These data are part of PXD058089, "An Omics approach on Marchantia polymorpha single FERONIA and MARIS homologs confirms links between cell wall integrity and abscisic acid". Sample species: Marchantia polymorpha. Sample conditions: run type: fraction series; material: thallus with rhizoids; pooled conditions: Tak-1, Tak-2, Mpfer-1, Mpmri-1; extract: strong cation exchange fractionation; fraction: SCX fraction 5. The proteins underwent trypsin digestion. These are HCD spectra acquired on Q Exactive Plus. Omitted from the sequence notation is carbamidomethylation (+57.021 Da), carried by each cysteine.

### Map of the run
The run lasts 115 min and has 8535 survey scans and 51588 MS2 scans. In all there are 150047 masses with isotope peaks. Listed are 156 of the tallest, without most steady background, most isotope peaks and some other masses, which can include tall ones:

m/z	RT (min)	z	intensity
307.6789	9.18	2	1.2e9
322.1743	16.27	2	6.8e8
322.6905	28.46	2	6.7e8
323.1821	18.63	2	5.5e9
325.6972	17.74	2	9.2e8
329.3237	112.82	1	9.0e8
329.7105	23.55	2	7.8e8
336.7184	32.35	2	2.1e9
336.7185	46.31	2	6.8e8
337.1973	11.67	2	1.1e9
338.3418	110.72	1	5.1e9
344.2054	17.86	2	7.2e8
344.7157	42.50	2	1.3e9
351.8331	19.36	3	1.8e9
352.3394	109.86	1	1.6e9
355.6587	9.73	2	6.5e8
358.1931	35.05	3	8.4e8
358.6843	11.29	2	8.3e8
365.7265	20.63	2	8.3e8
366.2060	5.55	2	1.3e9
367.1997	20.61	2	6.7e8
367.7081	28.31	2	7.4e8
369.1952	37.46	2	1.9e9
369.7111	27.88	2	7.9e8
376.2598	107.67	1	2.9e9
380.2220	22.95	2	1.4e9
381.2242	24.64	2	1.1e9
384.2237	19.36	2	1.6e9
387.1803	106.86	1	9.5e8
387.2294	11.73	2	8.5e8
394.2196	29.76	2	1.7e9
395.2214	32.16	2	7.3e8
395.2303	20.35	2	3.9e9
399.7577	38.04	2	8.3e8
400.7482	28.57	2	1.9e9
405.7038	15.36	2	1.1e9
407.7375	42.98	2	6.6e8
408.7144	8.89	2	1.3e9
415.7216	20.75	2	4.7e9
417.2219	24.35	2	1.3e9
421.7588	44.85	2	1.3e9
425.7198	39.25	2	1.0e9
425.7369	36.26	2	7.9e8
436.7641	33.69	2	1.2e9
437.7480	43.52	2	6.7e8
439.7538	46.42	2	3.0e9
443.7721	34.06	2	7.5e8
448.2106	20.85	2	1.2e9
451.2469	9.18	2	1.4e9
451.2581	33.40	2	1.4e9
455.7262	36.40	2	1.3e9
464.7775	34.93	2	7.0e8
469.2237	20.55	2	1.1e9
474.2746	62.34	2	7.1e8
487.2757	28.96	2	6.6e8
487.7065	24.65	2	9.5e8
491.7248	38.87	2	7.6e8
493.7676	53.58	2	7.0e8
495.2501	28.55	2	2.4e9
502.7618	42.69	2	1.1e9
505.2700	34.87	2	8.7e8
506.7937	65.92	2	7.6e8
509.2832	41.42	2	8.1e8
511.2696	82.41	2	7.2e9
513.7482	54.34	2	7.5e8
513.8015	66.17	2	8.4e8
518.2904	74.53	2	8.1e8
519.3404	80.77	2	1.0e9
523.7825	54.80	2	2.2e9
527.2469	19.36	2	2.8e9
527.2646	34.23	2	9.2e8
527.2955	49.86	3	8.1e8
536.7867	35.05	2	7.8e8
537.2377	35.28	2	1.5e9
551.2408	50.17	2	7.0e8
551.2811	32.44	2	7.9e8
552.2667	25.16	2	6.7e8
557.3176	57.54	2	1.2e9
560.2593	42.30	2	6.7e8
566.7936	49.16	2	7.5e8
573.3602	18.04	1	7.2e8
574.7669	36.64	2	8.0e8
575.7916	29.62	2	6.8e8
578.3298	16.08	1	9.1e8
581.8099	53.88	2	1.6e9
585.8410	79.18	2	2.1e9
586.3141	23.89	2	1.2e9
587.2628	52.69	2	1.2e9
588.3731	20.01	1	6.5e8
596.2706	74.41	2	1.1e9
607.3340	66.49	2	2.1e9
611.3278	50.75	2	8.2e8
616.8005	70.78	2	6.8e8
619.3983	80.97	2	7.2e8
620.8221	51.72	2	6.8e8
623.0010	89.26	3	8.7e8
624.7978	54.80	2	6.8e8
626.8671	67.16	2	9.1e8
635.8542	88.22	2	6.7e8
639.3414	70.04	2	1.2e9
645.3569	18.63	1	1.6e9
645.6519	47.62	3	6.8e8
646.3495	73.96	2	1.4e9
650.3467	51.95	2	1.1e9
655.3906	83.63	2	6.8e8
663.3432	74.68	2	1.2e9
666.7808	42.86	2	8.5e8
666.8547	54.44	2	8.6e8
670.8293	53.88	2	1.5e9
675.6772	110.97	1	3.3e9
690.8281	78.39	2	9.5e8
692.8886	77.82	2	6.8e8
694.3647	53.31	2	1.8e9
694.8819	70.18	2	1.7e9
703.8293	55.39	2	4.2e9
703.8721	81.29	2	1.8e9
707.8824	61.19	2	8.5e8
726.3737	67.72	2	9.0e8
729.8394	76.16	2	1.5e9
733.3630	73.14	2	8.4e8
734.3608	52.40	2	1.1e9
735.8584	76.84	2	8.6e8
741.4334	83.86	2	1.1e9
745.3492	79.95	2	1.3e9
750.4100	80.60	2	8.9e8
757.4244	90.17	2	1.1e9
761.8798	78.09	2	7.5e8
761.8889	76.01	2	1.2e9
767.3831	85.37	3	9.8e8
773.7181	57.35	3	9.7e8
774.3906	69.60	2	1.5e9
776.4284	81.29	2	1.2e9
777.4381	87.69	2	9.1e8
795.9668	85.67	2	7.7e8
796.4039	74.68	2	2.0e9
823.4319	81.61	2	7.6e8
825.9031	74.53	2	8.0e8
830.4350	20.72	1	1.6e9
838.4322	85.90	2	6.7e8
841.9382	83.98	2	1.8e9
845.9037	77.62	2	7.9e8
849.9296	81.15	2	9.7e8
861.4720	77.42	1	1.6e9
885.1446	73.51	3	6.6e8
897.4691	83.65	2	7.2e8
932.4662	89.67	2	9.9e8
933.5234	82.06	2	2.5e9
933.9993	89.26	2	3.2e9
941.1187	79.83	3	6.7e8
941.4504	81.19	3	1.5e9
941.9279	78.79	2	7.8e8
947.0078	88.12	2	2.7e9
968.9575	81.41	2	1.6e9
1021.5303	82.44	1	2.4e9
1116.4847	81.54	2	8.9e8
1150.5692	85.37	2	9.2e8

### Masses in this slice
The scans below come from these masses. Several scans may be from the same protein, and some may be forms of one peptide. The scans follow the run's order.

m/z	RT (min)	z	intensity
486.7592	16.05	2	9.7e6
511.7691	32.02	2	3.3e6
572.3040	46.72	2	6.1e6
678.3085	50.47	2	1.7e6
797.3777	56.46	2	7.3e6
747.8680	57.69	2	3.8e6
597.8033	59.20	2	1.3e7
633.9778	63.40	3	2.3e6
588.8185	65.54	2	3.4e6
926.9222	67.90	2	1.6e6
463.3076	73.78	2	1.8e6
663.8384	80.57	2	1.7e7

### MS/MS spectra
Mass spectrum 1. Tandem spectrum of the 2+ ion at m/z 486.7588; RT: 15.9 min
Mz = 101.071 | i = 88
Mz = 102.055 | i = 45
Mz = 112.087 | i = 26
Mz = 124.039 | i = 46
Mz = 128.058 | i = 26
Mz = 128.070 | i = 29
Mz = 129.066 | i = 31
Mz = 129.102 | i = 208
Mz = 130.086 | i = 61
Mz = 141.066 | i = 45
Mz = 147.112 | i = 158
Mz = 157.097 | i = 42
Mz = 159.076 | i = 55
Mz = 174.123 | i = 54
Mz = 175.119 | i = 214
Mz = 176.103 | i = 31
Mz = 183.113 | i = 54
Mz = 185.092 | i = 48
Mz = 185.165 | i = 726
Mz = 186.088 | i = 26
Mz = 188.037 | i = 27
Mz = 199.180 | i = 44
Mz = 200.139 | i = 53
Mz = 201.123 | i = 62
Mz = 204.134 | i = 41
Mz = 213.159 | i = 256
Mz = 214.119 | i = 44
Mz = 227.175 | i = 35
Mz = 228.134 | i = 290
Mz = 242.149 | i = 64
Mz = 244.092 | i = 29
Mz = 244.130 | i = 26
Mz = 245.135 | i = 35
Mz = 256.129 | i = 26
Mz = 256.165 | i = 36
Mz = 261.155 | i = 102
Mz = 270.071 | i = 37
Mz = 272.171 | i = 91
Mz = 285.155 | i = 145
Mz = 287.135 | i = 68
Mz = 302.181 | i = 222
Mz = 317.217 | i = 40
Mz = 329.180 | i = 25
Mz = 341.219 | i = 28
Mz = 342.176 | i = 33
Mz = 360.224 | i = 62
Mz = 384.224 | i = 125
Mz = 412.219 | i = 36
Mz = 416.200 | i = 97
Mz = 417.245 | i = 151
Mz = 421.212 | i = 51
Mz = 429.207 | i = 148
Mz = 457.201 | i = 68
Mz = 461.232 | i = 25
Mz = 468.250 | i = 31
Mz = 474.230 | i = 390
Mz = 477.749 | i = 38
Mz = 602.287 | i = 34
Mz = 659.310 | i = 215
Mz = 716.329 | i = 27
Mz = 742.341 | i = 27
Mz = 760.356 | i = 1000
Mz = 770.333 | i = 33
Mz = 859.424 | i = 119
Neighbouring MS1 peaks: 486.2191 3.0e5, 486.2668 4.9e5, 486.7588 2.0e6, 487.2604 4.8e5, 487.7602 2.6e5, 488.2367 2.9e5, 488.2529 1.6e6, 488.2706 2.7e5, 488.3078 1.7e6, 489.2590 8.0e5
Annotated peaks:
m/z 175.119: y1 +R
m/z 474.230: y4 +PSD
m/z 602.287: y5 +Q
m/z 659.310: y6 +G
m/z 760.356: y7 +T
m/z 859.424: y8 +V
m/z 213.159: b2 +IV
m/z 457.201: y4-NH3
m/z 742.341: y7-H2O
m/z 421.212: y8-H2O(2+)
m/z 185.165: a2
m/z 477.749: parent-H2O(2+)
m/z 141.066: internal TG-H2O
m/z 157.097: internal PS-CO
m/z 159.076: internal TG
m/z 183.113: internal VT-H2O
m/z 185.092: internal PS
m/z 186.088: internal GQ
m/z 201.123: internal VT
m/z 287.135: internal TGQ
m/z 101.071: imm(Q)
m/z 112.087: imm(R-NH3)
Assignment: IVTGQPSDR
How sure: confident, 99%
Source protein: Apoptosis inhibitor 5 (Mp_6g20990, A0AAF6BUC7)

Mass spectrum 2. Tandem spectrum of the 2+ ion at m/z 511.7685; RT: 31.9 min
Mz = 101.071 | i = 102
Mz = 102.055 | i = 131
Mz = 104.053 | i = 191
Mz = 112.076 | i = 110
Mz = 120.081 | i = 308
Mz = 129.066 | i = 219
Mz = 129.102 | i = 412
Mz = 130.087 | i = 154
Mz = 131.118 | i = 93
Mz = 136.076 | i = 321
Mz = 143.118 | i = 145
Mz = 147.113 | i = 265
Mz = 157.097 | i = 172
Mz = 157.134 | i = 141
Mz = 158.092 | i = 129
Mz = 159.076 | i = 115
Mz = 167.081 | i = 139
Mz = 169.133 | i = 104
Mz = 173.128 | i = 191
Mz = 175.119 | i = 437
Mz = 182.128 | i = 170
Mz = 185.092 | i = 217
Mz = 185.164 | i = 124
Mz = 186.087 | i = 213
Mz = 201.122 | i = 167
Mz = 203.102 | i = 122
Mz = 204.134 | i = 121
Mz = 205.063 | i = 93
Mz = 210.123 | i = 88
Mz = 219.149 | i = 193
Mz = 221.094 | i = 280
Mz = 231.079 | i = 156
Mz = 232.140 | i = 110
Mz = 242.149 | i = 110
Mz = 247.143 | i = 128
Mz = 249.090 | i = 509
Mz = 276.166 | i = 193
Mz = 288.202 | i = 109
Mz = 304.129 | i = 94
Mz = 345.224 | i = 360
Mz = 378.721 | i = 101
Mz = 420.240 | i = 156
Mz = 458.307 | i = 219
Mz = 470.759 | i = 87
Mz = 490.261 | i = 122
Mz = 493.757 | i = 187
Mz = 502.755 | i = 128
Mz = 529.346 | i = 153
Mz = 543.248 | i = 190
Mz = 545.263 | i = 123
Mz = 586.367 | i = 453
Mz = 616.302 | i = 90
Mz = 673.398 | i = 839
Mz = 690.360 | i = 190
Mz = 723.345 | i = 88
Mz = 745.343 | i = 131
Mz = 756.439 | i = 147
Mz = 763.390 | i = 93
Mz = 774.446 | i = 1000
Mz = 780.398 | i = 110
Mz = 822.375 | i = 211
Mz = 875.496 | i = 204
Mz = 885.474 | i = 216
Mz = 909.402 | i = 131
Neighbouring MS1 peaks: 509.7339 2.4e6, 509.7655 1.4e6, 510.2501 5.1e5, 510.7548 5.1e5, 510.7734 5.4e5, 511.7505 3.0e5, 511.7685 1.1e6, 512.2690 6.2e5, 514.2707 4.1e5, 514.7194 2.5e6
Annotated peaks:
m/z 175.119: y1 +R
m/z 288.202: y2 +I
m/z 345.224: y3 +G
m/z 458.307: y4 +I
m/z 529.346: y5 +A
m/z 586.367: y6 +G
m/z 673.398: y7 +S
m/z 774.446: y8 +T
m/z 875.496: y9 +T
m/z 249.090: b2 +M(ox)T
m/z 158.092: y1-NH3
m/z 756.439: y8-H2O
m/z 378.721: y8-H2O(2+)
m/z 185.092: b2-CH4SO
m/z 231.079: b2-H2O
m/z 221.094: a2
m/z 101.071: internal GA-CO
m/z 129.066: internal GA
m/z 203.102: internal TT
m/z 242.149: internal GAI
m/z 104.053: imm(M)
Assignment: M(ox)TTSGAIGIR
How sure: confident, 99%
Source protein: Inositol polyphosphate multikinase (Mp_1g22660, A0AAF6AT71)

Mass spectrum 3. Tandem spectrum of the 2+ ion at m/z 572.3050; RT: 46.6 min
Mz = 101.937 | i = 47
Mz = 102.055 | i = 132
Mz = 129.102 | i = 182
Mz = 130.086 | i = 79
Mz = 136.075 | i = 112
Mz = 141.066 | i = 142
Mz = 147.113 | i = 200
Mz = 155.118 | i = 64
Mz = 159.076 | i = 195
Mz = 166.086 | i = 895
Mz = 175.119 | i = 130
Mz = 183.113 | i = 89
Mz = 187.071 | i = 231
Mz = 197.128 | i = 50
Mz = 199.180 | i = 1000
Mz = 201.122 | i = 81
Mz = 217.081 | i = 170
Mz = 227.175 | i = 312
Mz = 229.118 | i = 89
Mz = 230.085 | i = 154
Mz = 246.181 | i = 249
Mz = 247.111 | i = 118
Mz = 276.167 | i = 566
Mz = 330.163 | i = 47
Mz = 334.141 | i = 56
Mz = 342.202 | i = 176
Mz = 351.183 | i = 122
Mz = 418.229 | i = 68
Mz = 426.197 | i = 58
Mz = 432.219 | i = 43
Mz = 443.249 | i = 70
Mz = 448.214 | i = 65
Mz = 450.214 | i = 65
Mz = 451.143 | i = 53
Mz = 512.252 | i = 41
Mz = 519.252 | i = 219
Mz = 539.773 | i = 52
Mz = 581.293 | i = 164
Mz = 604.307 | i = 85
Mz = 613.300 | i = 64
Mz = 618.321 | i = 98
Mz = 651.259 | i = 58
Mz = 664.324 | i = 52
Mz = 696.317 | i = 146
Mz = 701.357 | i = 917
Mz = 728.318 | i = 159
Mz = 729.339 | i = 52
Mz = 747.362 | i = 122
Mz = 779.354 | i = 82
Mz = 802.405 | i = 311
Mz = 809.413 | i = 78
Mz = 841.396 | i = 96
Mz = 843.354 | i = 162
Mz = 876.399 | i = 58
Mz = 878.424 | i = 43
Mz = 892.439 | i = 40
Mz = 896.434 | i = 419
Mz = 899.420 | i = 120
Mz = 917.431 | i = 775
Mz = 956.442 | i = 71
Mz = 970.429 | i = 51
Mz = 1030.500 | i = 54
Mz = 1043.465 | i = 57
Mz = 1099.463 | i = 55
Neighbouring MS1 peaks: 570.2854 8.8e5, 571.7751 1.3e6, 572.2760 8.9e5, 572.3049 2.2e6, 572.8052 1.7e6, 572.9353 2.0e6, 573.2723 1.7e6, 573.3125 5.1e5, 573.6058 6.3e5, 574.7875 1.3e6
Annotated peaks:
m/z 175.119: y1 +R
m/z 276.167: y2 +T
m/z 448.214: y4 +GD
m/z 604.307: y6 +GV
m/z 701.357: y7 +P
m/z 351.183: y7(2+)
m/z 802.405: y8 +T
m/z 917.431: y9 +D
m/z 227.175: b2 +LI
m/z 342.202: b3 +D
m/z 443.249: b4 +T
m/z 899.420: y9-H2O
m/z 450.214: y9-H2O(2+)
m/z 199.180: a2
m/z 201.122: internal ID-CO
m/z 217.081: internal DT
m/z 229.118: internal ID
m/z 330.163: internal IDT
m/z 426.197: internal PGVGD
Assignment: LIDTPGVGDTR
How sure: confident, 99%
Source protein: DUF8206 domain-containing protein (MARPO_0110s0037, A0A2R6WCG7)
Likely also present: VM(ox)SLDYGDVK (2+, m/z 571.77): y1 147.113, y2 246.181, b2 247.111, b3 334.141, y4 418.229, y5 581.293, y6 696.317, y8 896.434, y9 1043.465

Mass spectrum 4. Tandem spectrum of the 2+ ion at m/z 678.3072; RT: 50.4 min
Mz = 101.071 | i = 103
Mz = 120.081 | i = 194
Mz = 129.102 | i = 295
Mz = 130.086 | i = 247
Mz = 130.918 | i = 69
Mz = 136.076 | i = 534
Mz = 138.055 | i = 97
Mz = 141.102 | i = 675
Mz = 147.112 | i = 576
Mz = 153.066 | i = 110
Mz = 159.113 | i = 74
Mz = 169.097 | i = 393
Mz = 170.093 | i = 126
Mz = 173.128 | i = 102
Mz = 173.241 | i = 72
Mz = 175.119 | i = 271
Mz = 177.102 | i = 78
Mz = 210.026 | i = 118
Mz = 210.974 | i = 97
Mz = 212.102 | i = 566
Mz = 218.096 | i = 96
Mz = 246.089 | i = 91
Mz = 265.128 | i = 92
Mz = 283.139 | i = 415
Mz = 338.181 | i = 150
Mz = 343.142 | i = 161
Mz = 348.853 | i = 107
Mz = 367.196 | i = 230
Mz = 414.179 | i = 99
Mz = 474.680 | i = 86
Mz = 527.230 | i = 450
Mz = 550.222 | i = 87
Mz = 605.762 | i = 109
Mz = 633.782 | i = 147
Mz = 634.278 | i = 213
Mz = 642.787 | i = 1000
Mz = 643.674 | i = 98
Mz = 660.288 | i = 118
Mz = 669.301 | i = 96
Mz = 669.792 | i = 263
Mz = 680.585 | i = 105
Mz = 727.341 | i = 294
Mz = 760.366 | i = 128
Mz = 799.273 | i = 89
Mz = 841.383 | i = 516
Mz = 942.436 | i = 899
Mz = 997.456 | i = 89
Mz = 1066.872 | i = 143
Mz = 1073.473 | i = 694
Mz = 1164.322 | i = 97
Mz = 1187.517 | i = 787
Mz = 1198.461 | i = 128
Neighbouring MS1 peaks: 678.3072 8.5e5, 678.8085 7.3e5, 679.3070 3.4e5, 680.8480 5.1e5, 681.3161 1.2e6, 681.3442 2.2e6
Annotated peaks:
m/z 147.112: y1 +K
m/z 367.196: y3 +GY
m/z 527.230: y4 +C
m/z 727.341: y6 +SL
m/z 841.383: y7 +N
m/z 942.436: y8 +T
m/z 1073.473: y9 +M
m/z 1187.517: y10 +N
m/z 642.787: y11(2+) +P
m/z 169.097: b2 +AP
m/z 283.139: b3 +N
m/z 414.179: b4 +M
m/z 129.102: y1-H2O
m/z 130.086: y1-NH3
m/z 633.782: y11-H2O(2+)
m/z 634.278: y11-NH3(2+)
m/z 265.128: b3-H2O
m/z 141.102: a2
m/z 669.301: parent-H2O(2+)
m/z 669.792: parent-NH3(2+)
m/z 212.102: internal PN
m/z 218.096: internal NM-CO
m/z 246.089: internal NM
m/z 343.142: internal PNM
m/z 136.076: imm(Y)
Assignment: APNMTNSLCGYK
How sure: confident, 99%
Source protein: Apoptosis inhibitor 5 (Mp_6g20990, A0AAF6BUC7)

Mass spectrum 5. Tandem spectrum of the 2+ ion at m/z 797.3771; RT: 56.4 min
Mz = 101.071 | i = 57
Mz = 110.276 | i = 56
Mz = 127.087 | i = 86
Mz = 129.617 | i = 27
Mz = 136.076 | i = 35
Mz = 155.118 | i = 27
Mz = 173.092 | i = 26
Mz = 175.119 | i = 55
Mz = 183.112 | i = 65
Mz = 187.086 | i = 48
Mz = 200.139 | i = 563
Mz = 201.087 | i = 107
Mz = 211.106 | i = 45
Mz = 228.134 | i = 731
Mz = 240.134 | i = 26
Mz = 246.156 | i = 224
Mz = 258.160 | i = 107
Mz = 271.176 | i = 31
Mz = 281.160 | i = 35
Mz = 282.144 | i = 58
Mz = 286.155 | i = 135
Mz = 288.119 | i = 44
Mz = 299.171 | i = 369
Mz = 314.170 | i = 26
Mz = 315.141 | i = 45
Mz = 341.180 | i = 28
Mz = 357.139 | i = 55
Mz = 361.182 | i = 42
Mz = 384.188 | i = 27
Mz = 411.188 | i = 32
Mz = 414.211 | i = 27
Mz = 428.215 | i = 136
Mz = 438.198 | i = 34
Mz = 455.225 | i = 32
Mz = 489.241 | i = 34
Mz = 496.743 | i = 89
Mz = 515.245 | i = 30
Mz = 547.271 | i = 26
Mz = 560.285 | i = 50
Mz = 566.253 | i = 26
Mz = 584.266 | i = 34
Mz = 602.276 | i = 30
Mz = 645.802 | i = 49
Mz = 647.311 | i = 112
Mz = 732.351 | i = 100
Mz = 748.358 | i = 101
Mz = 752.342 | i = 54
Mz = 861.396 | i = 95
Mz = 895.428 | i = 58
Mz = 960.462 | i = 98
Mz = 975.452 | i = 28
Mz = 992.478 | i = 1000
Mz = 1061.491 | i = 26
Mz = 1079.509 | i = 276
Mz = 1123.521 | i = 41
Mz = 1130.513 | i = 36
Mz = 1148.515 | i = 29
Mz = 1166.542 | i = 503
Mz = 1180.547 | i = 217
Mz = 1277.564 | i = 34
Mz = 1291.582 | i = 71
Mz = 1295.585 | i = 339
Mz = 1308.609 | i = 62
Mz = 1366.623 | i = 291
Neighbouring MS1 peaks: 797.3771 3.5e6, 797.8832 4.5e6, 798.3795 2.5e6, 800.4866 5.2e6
Annotated peaks:
m/z 175.119: y1 +R
m/z 246.156: y2 +A
m/z 361.182: y3 +D
m/z 489.241: y4 +Q
m/z 647.311: y6 +SA
m/z 748.358: y7 +T
m/z 895.428: y8 +F
m/z 992.478: y9 +P
m/z 496.743: y9(2+)
m/z 1079.509: y10 +S
m/z 1166.542: y11 +S
m/z 1295.585: y12 +E
m/z 1366.623: y13 +A
m/z 228.134: b2 +NL
m/z 299.171: b3 +A
m/z 428.215: b4 +E
m/z 515.245: b5 +S
m/z 602.276: b6 +S
m/z 975.452: y9-NH3
m/z 1061.491: y10-H2O
m/z 1277.564: y12-H2O
m/z 211.106: b2-NH3
m/z 281.160: b3-H2O
m/z 282.144: b3-NH3
m/z 411.188: b4-NH3
m/z 584.266: b6-H2O
m/z 200.139: a2
m/z 271.176: a3
m/z 173.092: internal AE-CO
m/z 201.087: internal AE
m/z 288.119: internal AES
m/z 314.170: internal LAE
m/z 101.071: imm(Q)
Assignment: NLAESSPFTSAQDAR
How sure: confident, 99%
Source protein: Apoptosis inhibitor 5 (Mp_6g20990, A0AAF6BUC7)
Likely also present: VWQGYVEGQAEEAK (2+, m/z 797.38): b2 286.155, b3 414.211, y5 547.271, y7 732.351, y8 861.396, y9 960.462, y10 1123.521, y11 1180.547, y12 1308.609

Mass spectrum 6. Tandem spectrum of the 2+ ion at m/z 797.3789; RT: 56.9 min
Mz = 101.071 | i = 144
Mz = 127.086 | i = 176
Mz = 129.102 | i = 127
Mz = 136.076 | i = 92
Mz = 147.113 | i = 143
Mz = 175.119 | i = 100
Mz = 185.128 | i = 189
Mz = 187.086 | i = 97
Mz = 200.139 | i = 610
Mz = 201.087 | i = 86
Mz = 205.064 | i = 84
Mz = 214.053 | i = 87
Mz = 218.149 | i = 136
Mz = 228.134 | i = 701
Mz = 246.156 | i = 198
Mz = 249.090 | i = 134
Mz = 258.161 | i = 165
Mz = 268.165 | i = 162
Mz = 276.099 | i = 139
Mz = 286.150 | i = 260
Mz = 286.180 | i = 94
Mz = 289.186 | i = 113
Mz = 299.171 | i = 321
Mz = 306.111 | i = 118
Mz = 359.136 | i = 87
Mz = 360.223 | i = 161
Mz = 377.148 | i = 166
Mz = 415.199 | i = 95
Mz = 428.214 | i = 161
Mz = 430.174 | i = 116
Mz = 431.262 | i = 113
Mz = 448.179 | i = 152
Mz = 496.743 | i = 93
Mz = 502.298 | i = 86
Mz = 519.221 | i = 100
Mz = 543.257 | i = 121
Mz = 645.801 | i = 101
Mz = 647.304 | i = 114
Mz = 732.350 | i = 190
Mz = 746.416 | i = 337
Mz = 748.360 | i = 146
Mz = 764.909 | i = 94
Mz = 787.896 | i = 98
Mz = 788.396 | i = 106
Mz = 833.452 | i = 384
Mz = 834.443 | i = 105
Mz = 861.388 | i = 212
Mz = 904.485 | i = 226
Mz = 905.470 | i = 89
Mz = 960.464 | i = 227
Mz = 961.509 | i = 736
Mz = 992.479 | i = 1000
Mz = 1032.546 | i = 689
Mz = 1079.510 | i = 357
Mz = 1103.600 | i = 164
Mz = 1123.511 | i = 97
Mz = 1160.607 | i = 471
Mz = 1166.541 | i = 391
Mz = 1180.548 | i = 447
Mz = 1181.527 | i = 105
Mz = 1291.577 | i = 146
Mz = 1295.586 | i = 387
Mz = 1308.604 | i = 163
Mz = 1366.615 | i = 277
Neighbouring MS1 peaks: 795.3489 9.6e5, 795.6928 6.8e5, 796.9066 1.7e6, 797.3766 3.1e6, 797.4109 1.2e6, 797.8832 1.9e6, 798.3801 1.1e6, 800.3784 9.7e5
The same precursor as scan 5. The peaks in common include scan 5's y6, y7, y9, y9(2+), y10, y11, y12 and y13.
Annotated peaks:
m/z 175.119: y1 +R
m/z 246.156: y2 +A
m/z 647.304: y6
m/z 748.360: y7 +T
m/z 992.479: y9 +PF
m/z 496.743: y9(2+)
m/z 1079.510: y10 +S
m/z 1166.541: y11 +S
m/z 1295.586: y12 +E
m/z 1366.615: y13 +A
m/z 228.134: b2 +NL
m/z 299.171: b3 +A
m/z 428.214: b4 +E
m/z 543.257: y5-NH3
m/z 200.139: a2
m/z 101.071: imm(Q)
Assignment: NLAESSPFTSAQDAR
How sure: confident, 99%
Source protein: Apoptosis inhibitor 5 (Mp_6g20990, A0AAF6BUC7)

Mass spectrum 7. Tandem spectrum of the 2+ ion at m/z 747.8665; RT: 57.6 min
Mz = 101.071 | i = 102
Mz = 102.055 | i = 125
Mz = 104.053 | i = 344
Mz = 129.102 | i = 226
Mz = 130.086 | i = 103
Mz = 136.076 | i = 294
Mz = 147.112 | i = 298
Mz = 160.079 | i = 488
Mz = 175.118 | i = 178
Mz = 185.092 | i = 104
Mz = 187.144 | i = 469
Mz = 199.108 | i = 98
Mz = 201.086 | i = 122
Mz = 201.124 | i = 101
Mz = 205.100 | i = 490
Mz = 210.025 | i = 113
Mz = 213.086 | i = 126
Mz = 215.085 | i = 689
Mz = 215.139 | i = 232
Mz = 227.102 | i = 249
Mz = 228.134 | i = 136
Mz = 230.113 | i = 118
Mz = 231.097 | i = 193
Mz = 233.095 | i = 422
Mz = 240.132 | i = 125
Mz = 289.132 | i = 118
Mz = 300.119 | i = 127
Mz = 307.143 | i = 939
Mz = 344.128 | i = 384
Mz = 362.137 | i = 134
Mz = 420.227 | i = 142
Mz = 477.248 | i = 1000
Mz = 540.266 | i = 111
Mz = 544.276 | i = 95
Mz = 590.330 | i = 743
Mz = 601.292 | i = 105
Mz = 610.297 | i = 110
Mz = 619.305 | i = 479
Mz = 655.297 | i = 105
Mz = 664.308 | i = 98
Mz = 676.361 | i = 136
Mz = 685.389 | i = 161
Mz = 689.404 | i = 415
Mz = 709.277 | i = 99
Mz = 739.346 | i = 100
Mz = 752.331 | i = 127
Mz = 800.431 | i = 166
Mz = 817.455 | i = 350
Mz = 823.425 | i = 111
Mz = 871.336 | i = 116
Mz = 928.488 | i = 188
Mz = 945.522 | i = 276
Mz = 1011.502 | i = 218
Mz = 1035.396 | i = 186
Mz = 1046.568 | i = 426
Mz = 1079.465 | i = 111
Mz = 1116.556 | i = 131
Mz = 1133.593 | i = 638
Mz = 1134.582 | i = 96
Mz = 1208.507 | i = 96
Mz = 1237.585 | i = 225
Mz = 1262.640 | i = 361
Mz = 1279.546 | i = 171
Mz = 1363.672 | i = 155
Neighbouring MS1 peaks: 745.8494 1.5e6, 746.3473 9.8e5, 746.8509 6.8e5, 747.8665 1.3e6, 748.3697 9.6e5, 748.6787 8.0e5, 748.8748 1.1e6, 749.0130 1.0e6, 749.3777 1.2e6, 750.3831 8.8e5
Annotated peaks:
m/z 147.112: y1 +K
m/z 307.143: y2 +C
m/z 420.227: y3 +I
m/z 477.248: y4 +G
m/z 590.330: y5 +L
m/z 689.404: y6 +V
m/z 817.455: y7 +Q
m/z 945.522: y8 +Q
m/z 1046.568: y9 +T
m/z 1133.593: y10 +S
m/z 1262.640: y11 +E
m/z 1363.672: y12 +T
m/z 233.095: b2 +MT
m/z 362.137: b3 +E
m/z 129.102: y1-H2O
m/z 130.086: y1-NH3
m/z 289.132: y2-H2O
m/z 800.431: y7-NH3
m/z 928.488: y8-NH3
m/z 1116.556: y10-NH3
m/z 215.085: b2-H2O
m/z 344.128: b3-H2O
m/z 205.100: a2
m/z 739.346: parent-NH3(2+)
m/z 213.086: internal TE-H2O
m/z 228.134: internal QV
m/z 230.113: internal TQ
m/z 231.097: internal TE
m/z 101.071: imm(Q)
m/z 102.055: imm(E)
m/z 104.053: imm(M)
Assignment: MTESTQQVLGICK
How sure: confident, 99%
Source protein: phosphoenolpyruvate carboxylase (MARPO_0030s0078, A0A2R6X8A9)

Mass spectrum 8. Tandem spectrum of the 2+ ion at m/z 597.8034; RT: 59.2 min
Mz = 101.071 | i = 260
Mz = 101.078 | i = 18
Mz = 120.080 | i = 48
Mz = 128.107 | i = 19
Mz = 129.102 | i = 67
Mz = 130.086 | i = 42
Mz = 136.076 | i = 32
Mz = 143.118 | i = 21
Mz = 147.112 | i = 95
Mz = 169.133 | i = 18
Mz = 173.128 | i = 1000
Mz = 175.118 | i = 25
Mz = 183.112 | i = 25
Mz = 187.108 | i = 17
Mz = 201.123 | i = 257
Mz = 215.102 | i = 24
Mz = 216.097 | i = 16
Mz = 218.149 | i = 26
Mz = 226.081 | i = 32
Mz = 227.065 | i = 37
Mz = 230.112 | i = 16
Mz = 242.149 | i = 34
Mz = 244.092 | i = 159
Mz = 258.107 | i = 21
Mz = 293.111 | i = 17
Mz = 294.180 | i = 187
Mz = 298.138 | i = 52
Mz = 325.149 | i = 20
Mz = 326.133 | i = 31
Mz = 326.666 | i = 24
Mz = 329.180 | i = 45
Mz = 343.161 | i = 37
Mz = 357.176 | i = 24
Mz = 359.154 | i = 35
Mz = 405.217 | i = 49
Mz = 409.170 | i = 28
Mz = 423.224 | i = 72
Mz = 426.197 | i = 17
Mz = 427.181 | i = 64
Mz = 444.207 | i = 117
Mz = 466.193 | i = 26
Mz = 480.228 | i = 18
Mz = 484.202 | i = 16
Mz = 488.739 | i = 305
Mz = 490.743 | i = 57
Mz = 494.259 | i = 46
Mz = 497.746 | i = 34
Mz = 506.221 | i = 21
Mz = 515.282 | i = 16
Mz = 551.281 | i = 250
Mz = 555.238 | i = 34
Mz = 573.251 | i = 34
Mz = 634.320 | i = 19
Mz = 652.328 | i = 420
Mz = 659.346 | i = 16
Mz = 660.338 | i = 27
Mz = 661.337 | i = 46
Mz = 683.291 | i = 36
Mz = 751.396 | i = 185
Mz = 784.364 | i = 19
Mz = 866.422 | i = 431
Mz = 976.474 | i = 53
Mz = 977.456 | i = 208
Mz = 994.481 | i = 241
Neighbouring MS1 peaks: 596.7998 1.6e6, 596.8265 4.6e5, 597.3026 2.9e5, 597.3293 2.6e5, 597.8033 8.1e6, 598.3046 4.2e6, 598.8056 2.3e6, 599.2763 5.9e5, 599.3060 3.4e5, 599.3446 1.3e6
Annotated peaks:
m/z 147.112: y1 +K
m/z 294.180: y2 +F
m/z 423.224: y3 +E
m/z 494.259: y4 +A
m/z 551.281: y5 +G
m/z 652.328: y6 +T
m/z 326.666: y6(2+)
m/z 751.396: y7 +V
m/z 866.422: y8 +D
m/z 994.481: y9 +Q
m/z 497.746: y9(2+)
m/z 201.123: b2 +SL
m/z 329.180: b3 +Q
m/z 444.207: b4 +D
m/z 129.102: y1-H2O
m/z 130.086: y1-NH3
m/z 634.320: y6-H2O
m/z 976.474: y9-H2O
m/z 977.456: y9-NH3
m/z 488.739: y9-H2O(2+)
m/z 183.112: b2-H2O
m/z 426.197: b4-H2O
m/z 427.181: b4-NH3
m/z 173.128: a2
m/z 187.108: internal DV-CO
m/z 215.102: internal DV
m/z 216.097: internal QD-CO
m/z 230.112: internal TGA
m/z 242.149: internal LQ
m/z 244.092: internal QD
m/z 258.107: internal GAE
m/z 343.161: internal QDV
m/z 357.176: internal LQD
m/z 359.154: internal TGAE
m/z 101.071: imm(Q)
m/z 120.080: imm(F)
Assignment: SLQDVTGAEFK
How sure: confident, 99%
Source protein: Apoptosis inhibitor 5 (Mp_6g20990, A0AAF6BUC7)

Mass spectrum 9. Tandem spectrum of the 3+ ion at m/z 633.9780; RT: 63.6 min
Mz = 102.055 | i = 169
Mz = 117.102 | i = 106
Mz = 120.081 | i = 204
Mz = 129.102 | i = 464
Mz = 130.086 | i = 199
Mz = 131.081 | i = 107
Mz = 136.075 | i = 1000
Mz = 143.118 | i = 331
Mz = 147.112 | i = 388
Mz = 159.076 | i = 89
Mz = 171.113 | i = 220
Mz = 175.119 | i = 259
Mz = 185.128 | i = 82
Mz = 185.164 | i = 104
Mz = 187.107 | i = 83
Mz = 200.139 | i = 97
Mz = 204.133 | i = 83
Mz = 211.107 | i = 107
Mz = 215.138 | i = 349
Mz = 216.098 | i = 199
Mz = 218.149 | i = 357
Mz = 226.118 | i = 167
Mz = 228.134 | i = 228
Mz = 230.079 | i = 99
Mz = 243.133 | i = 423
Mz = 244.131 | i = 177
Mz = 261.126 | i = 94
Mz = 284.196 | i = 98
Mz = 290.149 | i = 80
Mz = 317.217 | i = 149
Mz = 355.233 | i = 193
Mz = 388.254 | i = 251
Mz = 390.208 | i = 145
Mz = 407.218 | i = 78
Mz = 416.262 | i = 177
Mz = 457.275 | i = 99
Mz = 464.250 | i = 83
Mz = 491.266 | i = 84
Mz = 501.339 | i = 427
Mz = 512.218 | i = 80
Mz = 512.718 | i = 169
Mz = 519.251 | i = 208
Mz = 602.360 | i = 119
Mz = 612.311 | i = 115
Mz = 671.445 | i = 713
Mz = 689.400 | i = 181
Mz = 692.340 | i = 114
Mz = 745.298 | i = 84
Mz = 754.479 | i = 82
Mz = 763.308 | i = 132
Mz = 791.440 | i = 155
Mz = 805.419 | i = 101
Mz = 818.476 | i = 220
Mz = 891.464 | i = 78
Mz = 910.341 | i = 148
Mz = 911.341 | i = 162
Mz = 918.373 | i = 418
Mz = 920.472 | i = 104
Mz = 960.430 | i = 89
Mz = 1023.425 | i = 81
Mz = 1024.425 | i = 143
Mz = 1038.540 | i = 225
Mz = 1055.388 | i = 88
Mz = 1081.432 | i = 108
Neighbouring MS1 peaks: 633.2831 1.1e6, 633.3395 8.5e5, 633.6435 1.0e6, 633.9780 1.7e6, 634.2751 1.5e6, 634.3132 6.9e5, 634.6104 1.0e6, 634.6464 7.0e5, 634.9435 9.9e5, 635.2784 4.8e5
Annotated peaks:
m/z 147.112: y1 +K
m/z 218.149: y2 +A
m/z 317.217: y3 +V
m/z 388.254: y4 +A
m/z 501.339: y5 +I
m/z 671.445: y7 +GI
m/z 818.476: y8 +M(ox)
m/z 244.131: b2 +DK
m/z 918.373: b8
m/z 1081.432: b9 +Y
m/z 129.102: y1-H2O
m/z 130.086: y1-NH3
m/z 200.139: y2-H2O
m/z 754.479: y8-CH4SO
m/z 226.118: b2-H2O
m/z 612.311: parent-CH4SO(3+)
m/z 284.196: internal GII
m/z 355.233: internal GIIA
m/z 102.055: imm(E)
m/z 136.075: imm(Y)
Assignment: DKTQNESDYM(ox)GIIAVAK selected as M+1
How sure: confident, 99%
Source protein: Apoptosis inhibitor 5 (Mp_6g20990, A0AAF6BUC7)

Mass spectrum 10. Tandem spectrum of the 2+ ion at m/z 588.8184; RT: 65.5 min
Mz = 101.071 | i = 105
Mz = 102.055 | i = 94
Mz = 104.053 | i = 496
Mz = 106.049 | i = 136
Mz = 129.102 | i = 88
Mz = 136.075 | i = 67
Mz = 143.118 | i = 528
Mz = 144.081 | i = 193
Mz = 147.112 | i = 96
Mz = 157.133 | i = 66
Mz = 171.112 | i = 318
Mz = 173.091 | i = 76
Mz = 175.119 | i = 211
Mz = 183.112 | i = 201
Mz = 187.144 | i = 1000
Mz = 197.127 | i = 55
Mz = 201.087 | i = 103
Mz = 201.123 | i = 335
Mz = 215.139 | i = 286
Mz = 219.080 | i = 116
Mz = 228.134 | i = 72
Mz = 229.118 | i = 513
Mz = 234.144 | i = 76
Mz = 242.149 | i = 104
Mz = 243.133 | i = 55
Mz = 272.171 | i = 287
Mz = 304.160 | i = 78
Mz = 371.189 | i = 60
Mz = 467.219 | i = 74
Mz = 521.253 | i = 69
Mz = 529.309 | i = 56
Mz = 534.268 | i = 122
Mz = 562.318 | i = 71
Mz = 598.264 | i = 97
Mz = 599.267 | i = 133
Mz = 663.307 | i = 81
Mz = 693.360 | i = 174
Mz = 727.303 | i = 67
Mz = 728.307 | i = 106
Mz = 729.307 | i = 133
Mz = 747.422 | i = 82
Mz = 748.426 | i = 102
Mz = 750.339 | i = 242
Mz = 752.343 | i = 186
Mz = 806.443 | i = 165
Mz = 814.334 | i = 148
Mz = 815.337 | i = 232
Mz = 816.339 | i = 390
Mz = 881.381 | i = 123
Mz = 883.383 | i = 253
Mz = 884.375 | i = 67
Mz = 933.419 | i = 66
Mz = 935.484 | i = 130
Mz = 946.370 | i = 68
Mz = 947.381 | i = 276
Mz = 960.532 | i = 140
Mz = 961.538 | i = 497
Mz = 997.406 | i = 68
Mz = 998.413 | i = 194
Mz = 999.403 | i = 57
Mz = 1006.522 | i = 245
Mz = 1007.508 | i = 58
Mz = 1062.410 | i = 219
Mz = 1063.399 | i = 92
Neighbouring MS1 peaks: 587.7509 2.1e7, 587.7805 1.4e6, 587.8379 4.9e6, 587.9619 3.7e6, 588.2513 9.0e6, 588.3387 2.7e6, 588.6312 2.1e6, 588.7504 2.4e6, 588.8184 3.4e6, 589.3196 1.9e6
Annotated peaks:
m/z 147.112: y1 +K
m/z 234.144: y2 +S
m/z 562.318: y5 +NTI
m/z 693.360: y6 +M
m/z 806.443: y7 +I
m/z 935.484: y8 +E
m/z 1006.522: y9 +A
m/z 171.112: b2 +AV
m/z 242.149: b3 +A
m/z 371.189: b4 +E
m/z 129.102: y1-H2O
m/z 143.118: a2
m/z 102.055: imm(E)
m/z 104.053: imm(M)
Assignment: AVAEIMNTISK
How sure: confident, 99%
Source protein: phosphoenolpyruvate carboxylase (MARPO_0030s0078, A0A2R6X8A9)

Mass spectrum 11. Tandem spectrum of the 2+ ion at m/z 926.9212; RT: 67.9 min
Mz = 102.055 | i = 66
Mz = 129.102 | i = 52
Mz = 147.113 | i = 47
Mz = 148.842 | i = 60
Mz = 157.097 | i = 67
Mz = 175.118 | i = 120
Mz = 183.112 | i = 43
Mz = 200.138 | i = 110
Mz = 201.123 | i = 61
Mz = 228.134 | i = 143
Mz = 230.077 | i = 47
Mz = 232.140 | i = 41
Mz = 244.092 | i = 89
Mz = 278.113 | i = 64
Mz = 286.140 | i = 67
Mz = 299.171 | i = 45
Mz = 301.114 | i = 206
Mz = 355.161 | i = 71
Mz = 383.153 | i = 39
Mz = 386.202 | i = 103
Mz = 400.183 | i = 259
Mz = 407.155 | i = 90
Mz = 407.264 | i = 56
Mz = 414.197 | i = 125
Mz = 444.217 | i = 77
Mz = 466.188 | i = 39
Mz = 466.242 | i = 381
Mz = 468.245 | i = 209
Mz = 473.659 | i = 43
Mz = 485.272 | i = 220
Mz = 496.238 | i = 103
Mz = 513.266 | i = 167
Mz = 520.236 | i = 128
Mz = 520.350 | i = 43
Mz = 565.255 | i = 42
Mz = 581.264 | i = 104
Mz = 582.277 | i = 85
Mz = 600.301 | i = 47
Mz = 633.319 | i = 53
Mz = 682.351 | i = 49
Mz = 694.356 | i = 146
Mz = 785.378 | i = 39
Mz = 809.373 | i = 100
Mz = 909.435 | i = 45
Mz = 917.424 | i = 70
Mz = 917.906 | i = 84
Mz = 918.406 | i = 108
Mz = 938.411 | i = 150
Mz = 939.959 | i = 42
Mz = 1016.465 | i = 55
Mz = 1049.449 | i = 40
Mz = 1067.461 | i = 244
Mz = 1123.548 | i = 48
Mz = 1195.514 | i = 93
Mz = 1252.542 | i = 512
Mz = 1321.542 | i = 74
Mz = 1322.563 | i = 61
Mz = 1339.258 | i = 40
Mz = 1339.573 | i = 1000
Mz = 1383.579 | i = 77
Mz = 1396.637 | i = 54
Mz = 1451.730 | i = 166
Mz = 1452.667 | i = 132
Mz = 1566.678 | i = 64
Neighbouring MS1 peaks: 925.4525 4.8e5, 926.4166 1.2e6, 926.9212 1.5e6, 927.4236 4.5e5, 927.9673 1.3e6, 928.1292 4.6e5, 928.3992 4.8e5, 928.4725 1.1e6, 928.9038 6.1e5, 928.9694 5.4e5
Annotated peaks:
m/z 175.118: y1 +R
m/z 466.242: y4 +GSF
m/z 581.264: y5 +D
m/z 694.356: y6 +L
m/z 809.373: y7 +D
m/z 938.411: y8 +E
m/z 1067.461: y9 +E
m/z 1195.514: y10 +Q
m/z 1252.542: y11 +G
m/z 1339.573: y12 +S
m/z 1452.667: y13 +I
m/z 1566.678: y14 +N
m/z 157.097: b2 +VG
m/z 286.140: b3 +E
m/z 400.183: b4 +N
m/z 513.266: b5 +I
m/z 600.301: b6 +S
m/z 785.378: b8 +GQ
m/z 1049.449: y9-H2O
m/z 1321.542: y12-H2O
m/z 1322.563: y12-NH3
m/z 383.153: b4-NH3
m/z 496.238: b5-NH3
m/z 582.277: b6-H2O
m/z 129.102: a2
m/z 485.272: a5
m/z 917.424: parent-H2O(2+)
m/z 917.906: parent-NH3(2+)
m/z 183.112: internal IS-H2O
m/z 200.138: internal NI-CO
m/z 201.123: internal IS
m/z 228.134: internal NI
m/z 244.092: internal EN
m/z 301.114: internal GEN
m/z 386.202: internal ISGQ
m/z 407.155: internal DGSF
m/z 414.197: internal GENI
m/z 102.055: imm(E)
m/z 918.406: parent-NH3(2+) M+1
Assignment: VGENISGQEEDLDGSFR selected as M+1
How sure: confident, 99%
Source protein: DUF8206 domain-containing protein (MARPO_0110s0037, A0A2R6WCG7)

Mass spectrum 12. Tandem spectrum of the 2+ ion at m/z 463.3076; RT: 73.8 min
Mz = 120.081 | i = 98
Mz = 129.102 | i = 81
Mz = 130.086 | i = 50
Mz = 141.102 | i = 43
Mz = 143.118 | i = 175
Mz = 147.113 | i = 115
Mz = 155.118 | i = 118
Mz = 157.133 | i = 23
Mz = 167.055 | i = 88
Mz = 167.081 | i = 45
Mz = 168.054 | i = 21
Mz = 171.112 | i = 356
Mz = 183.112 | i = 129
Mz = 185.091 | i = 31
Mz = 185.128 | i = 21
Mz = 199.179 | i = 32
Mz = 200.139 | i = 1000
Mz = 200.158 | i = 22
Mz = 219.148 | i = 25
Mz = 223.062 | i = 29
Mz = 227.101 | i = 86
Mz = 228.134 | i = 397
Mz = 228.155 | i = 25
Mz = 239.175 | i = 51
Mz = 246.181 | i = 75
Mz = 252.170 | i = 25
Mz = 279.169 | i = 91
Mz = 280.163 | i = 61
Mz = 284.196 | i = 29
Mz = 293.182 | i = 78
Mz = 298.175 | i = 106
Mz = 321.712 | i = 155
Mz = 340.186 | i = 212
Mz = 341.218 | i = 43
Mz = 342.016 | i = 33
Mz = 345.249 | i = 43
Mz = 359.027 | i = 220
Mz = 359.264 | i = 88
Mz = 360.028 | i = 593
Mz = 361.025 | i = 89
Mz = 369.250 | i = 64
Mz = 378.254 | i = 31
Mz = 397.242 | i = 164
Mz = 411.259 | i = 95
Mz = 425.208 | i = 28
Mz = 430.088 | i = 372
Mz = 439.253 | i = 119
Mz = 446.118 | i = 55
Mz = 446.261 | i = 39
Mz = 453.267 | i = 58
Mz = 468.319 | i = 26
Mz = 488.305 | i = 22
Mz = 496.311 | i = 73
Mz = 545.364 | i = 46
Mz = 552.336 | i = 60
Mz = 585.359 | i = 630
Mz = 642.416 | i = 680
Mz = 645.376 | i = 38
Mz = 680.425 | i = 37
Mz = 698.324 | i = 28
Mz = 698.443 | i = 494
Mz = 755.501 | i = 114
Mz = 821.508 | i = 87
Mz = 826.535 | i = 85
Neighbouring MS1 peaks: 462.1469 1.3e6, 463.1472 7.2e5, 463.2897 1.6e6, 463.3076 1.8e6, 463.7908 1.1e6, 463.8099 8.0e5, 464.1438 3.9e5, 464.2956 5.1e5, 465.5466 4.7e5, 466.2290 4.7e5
Annotated peaks:
m/z 147.113: y1 +K
m/z 246.181: y2 +V
m/z 345.249: y3 +V
m/z 545.364: y5 +SI
m/z 642.416: y6 +P
m/z 321.712: y6(2+)
m/z 755.501: y7 +I
m/z 378.254: y7(2+)
m/z 826.535: y8 +A
m/z 171.112: b2 +VA
m/z 284.196: b3 +I
m/z 129.102: y1-H2O
m/z 130.086: y1-NH3
m/z 369.250: y7-H2O(2+)
m/z 143.118: a2
m/z 280.163: internal IPS-H2O
m/z 298.175: internal IPS
m/z 397.242: internal PSIV
m/z 411.259: internal IPSI
m/z 496.311: internal PSIVV
Assignment: VAIPSIVVK
How sure: confident, 99%
Source protein: DUF8206 domain-containing protein (MARPO_0110s0037, A0A2R6WCG7)
Likely also present: NIIPELVK (2+, m/z 463.29): b2 228.134, b3 341.218, y3 359.264, y4 488.305, y5 585.359, y6 698.443

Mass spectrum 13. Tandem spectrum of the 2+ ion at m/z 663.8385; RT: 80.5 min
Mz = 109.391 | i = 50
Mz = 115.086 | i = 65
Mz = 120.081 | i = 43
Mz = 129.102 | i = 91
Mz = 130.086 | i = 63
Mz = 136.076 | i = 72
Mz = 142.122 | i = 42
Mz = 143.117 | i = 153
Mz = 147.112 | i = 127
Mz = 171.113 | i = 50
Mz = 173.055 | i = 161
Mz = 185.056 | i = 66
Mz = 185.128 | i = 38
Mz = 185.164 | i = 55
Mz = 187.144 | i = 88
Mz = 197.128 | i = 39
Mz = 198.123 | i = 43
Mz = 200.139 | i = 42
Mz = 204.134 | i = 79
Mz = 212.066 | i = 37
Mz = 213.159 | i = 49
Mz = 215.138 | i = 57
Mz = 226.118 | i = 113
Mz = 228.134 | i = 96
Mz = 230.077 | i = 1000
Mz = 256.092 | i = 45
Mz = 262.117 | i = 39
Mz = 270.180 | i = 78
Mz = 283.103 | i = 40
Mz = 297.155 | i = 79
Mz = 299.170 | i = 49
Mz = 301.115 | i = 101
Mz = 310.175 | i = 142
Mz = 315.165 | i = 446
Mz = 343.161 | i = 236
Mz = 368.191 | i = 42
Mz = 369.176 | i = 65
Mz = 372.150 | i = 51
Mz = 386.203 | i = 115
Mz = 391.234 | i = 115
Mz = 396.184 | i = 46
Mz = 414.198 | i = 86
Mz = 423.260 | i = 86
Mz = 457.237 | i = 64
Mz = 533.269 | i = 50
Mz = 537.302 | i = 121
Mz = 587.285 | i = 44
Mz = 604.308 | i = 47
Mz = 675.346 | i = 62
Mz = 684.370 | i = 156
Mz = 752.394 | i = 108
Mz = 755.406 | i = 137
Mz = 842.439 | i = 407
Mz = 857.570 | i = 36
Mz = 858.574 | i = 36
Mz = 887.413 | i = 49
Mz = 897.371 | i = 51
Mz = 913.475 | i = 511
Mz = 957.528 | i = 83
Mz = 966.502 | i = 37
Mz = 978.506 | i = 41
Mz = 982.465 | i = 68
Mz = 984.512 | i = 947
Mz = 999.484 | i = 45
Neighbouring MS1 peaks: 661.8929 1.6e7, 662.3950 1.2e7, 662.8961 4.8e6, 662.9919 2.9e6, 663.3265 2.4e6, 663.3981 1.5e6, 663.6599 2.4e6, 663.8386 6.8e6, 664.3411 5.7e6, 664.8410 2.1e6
Annotated peaks:
m/z 147.112: y1 +K
m/z 310.175: y2 +Y
m/z 423.260: y3 +L
m/z 537.302: y4 +N
m/z 684.370: y5 +F
m/z 755.406: y6 +A
m/z 842.439: y7 +S
m/z 913.475: y8 +A
m/z 457.237: y8(2+)
m/z 984.512: y9 +A
m/z 173.055: b2 +DG
m/z 230.077: b3 +G
m/z 343.161: b4 +I
m/z 414.198: b5 +A
m/z 129.102: y1-H2O
m/z 130.086: y1-NH3
m/z 966.502: y9-H2O
m/z 212.066: b3-H2O
m/z 396.184: b5-H2O
m/z 999.484: b11-H2O
m/z 315.165: a4
m/z 386.203: a5
m/z 143.117: internal GI-CO
m/z 171.113: internal GI
m/z 185.128: internal IA
m/z 200.139: internal NL-CO
m/z 228.134: internal NL
m/z 262.117: internal FN
m/z 299.170: internal GGIA
m/z 120.081: imm(F)
m/z 136.076: imm(Y)
Assignment: DGGIAASAFNLYK
How sure: confident, 99%
Source protein: phosphoenolpyruvate carboxylase (MARPO_0030s0078, A0A2R6X8A9)

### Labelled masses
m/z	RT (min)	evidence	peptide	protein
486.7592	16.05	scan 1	IVTGQPSDR	Apoptosis inhibitor 5 (A0AAF6BUC7)
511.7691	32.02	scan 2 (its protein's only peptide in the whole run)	M(ox)TTSGAIGIR	Inositol polyphosphate multikinase (A0AAF6AT71) (rests on one peptide)
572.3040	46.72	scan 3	LIDTPGVGDTR	DUF8206 domain-containing protein (A0A2R6WCG7)
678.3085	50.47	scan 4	APNMTNSLCGYK	Apoptosis inhibitor 5 (A0AAF6BUC7)
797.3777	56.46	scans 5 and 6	NLAESSPFTSAQDAR	Apoptosis inhibitor 5 (A0AAF6BUC7)
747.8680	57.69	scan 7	MTESTQQVLGICK	phosphoenolpyruvate carboxylase (A0A2R6X8A9)
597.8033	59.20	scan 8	SLQDVTGAEFK	Apoptosis inhibitor 5 (A0AAF6BUC7)
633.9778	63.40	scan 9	DKTQNESDYM(ox)GIIAVAK selected as M+1	Apoptosis inhibitor 5 (A0AAF6BUC7)
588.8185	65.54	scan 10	AVAEIMNTISK	phosphoenolpyruvate carboxylase (A0A2R6X8A9)
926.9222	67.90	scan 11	VGENISGQEEDLDGSFR selected as M+1	DUF8206 domain-containing protein (A0A2R6WCG7)
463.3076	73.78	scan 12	VAIPSIVVK	DUF8206 domain-containing protein (A0A2R6WCG7)
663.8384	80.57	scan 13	DGGIAASAFNLYK	phosphoenolpyruvate carboxylase (A0A2R6X8A9)

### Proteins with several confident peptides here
- Scans 1, 4, 5, 6, 8 and 9: 5 peptides of Apoptosis inhibitor 5 (Mp_6g20990, A0AAF6BUC7). These scans cover residues 26-42, 192-202, 297-311 and 353-373 of its 548 residues.
- Scans 3, 11 and 12: 3 peptides of DUF8206 domain-containing protein (MARPO_0110s0037, A0A2R6WCG7). These scans cover residues 50-58, 69-85 and 109-119 of its 607 residues.
- Scans 7, 10 and 13: 3 peptides of phosphoenolpyruvate carboxylase (MARPO_0030s0078, A0A2R6X8A9). These scans cover residues 731-754 and 849-861 of its 1191 residues.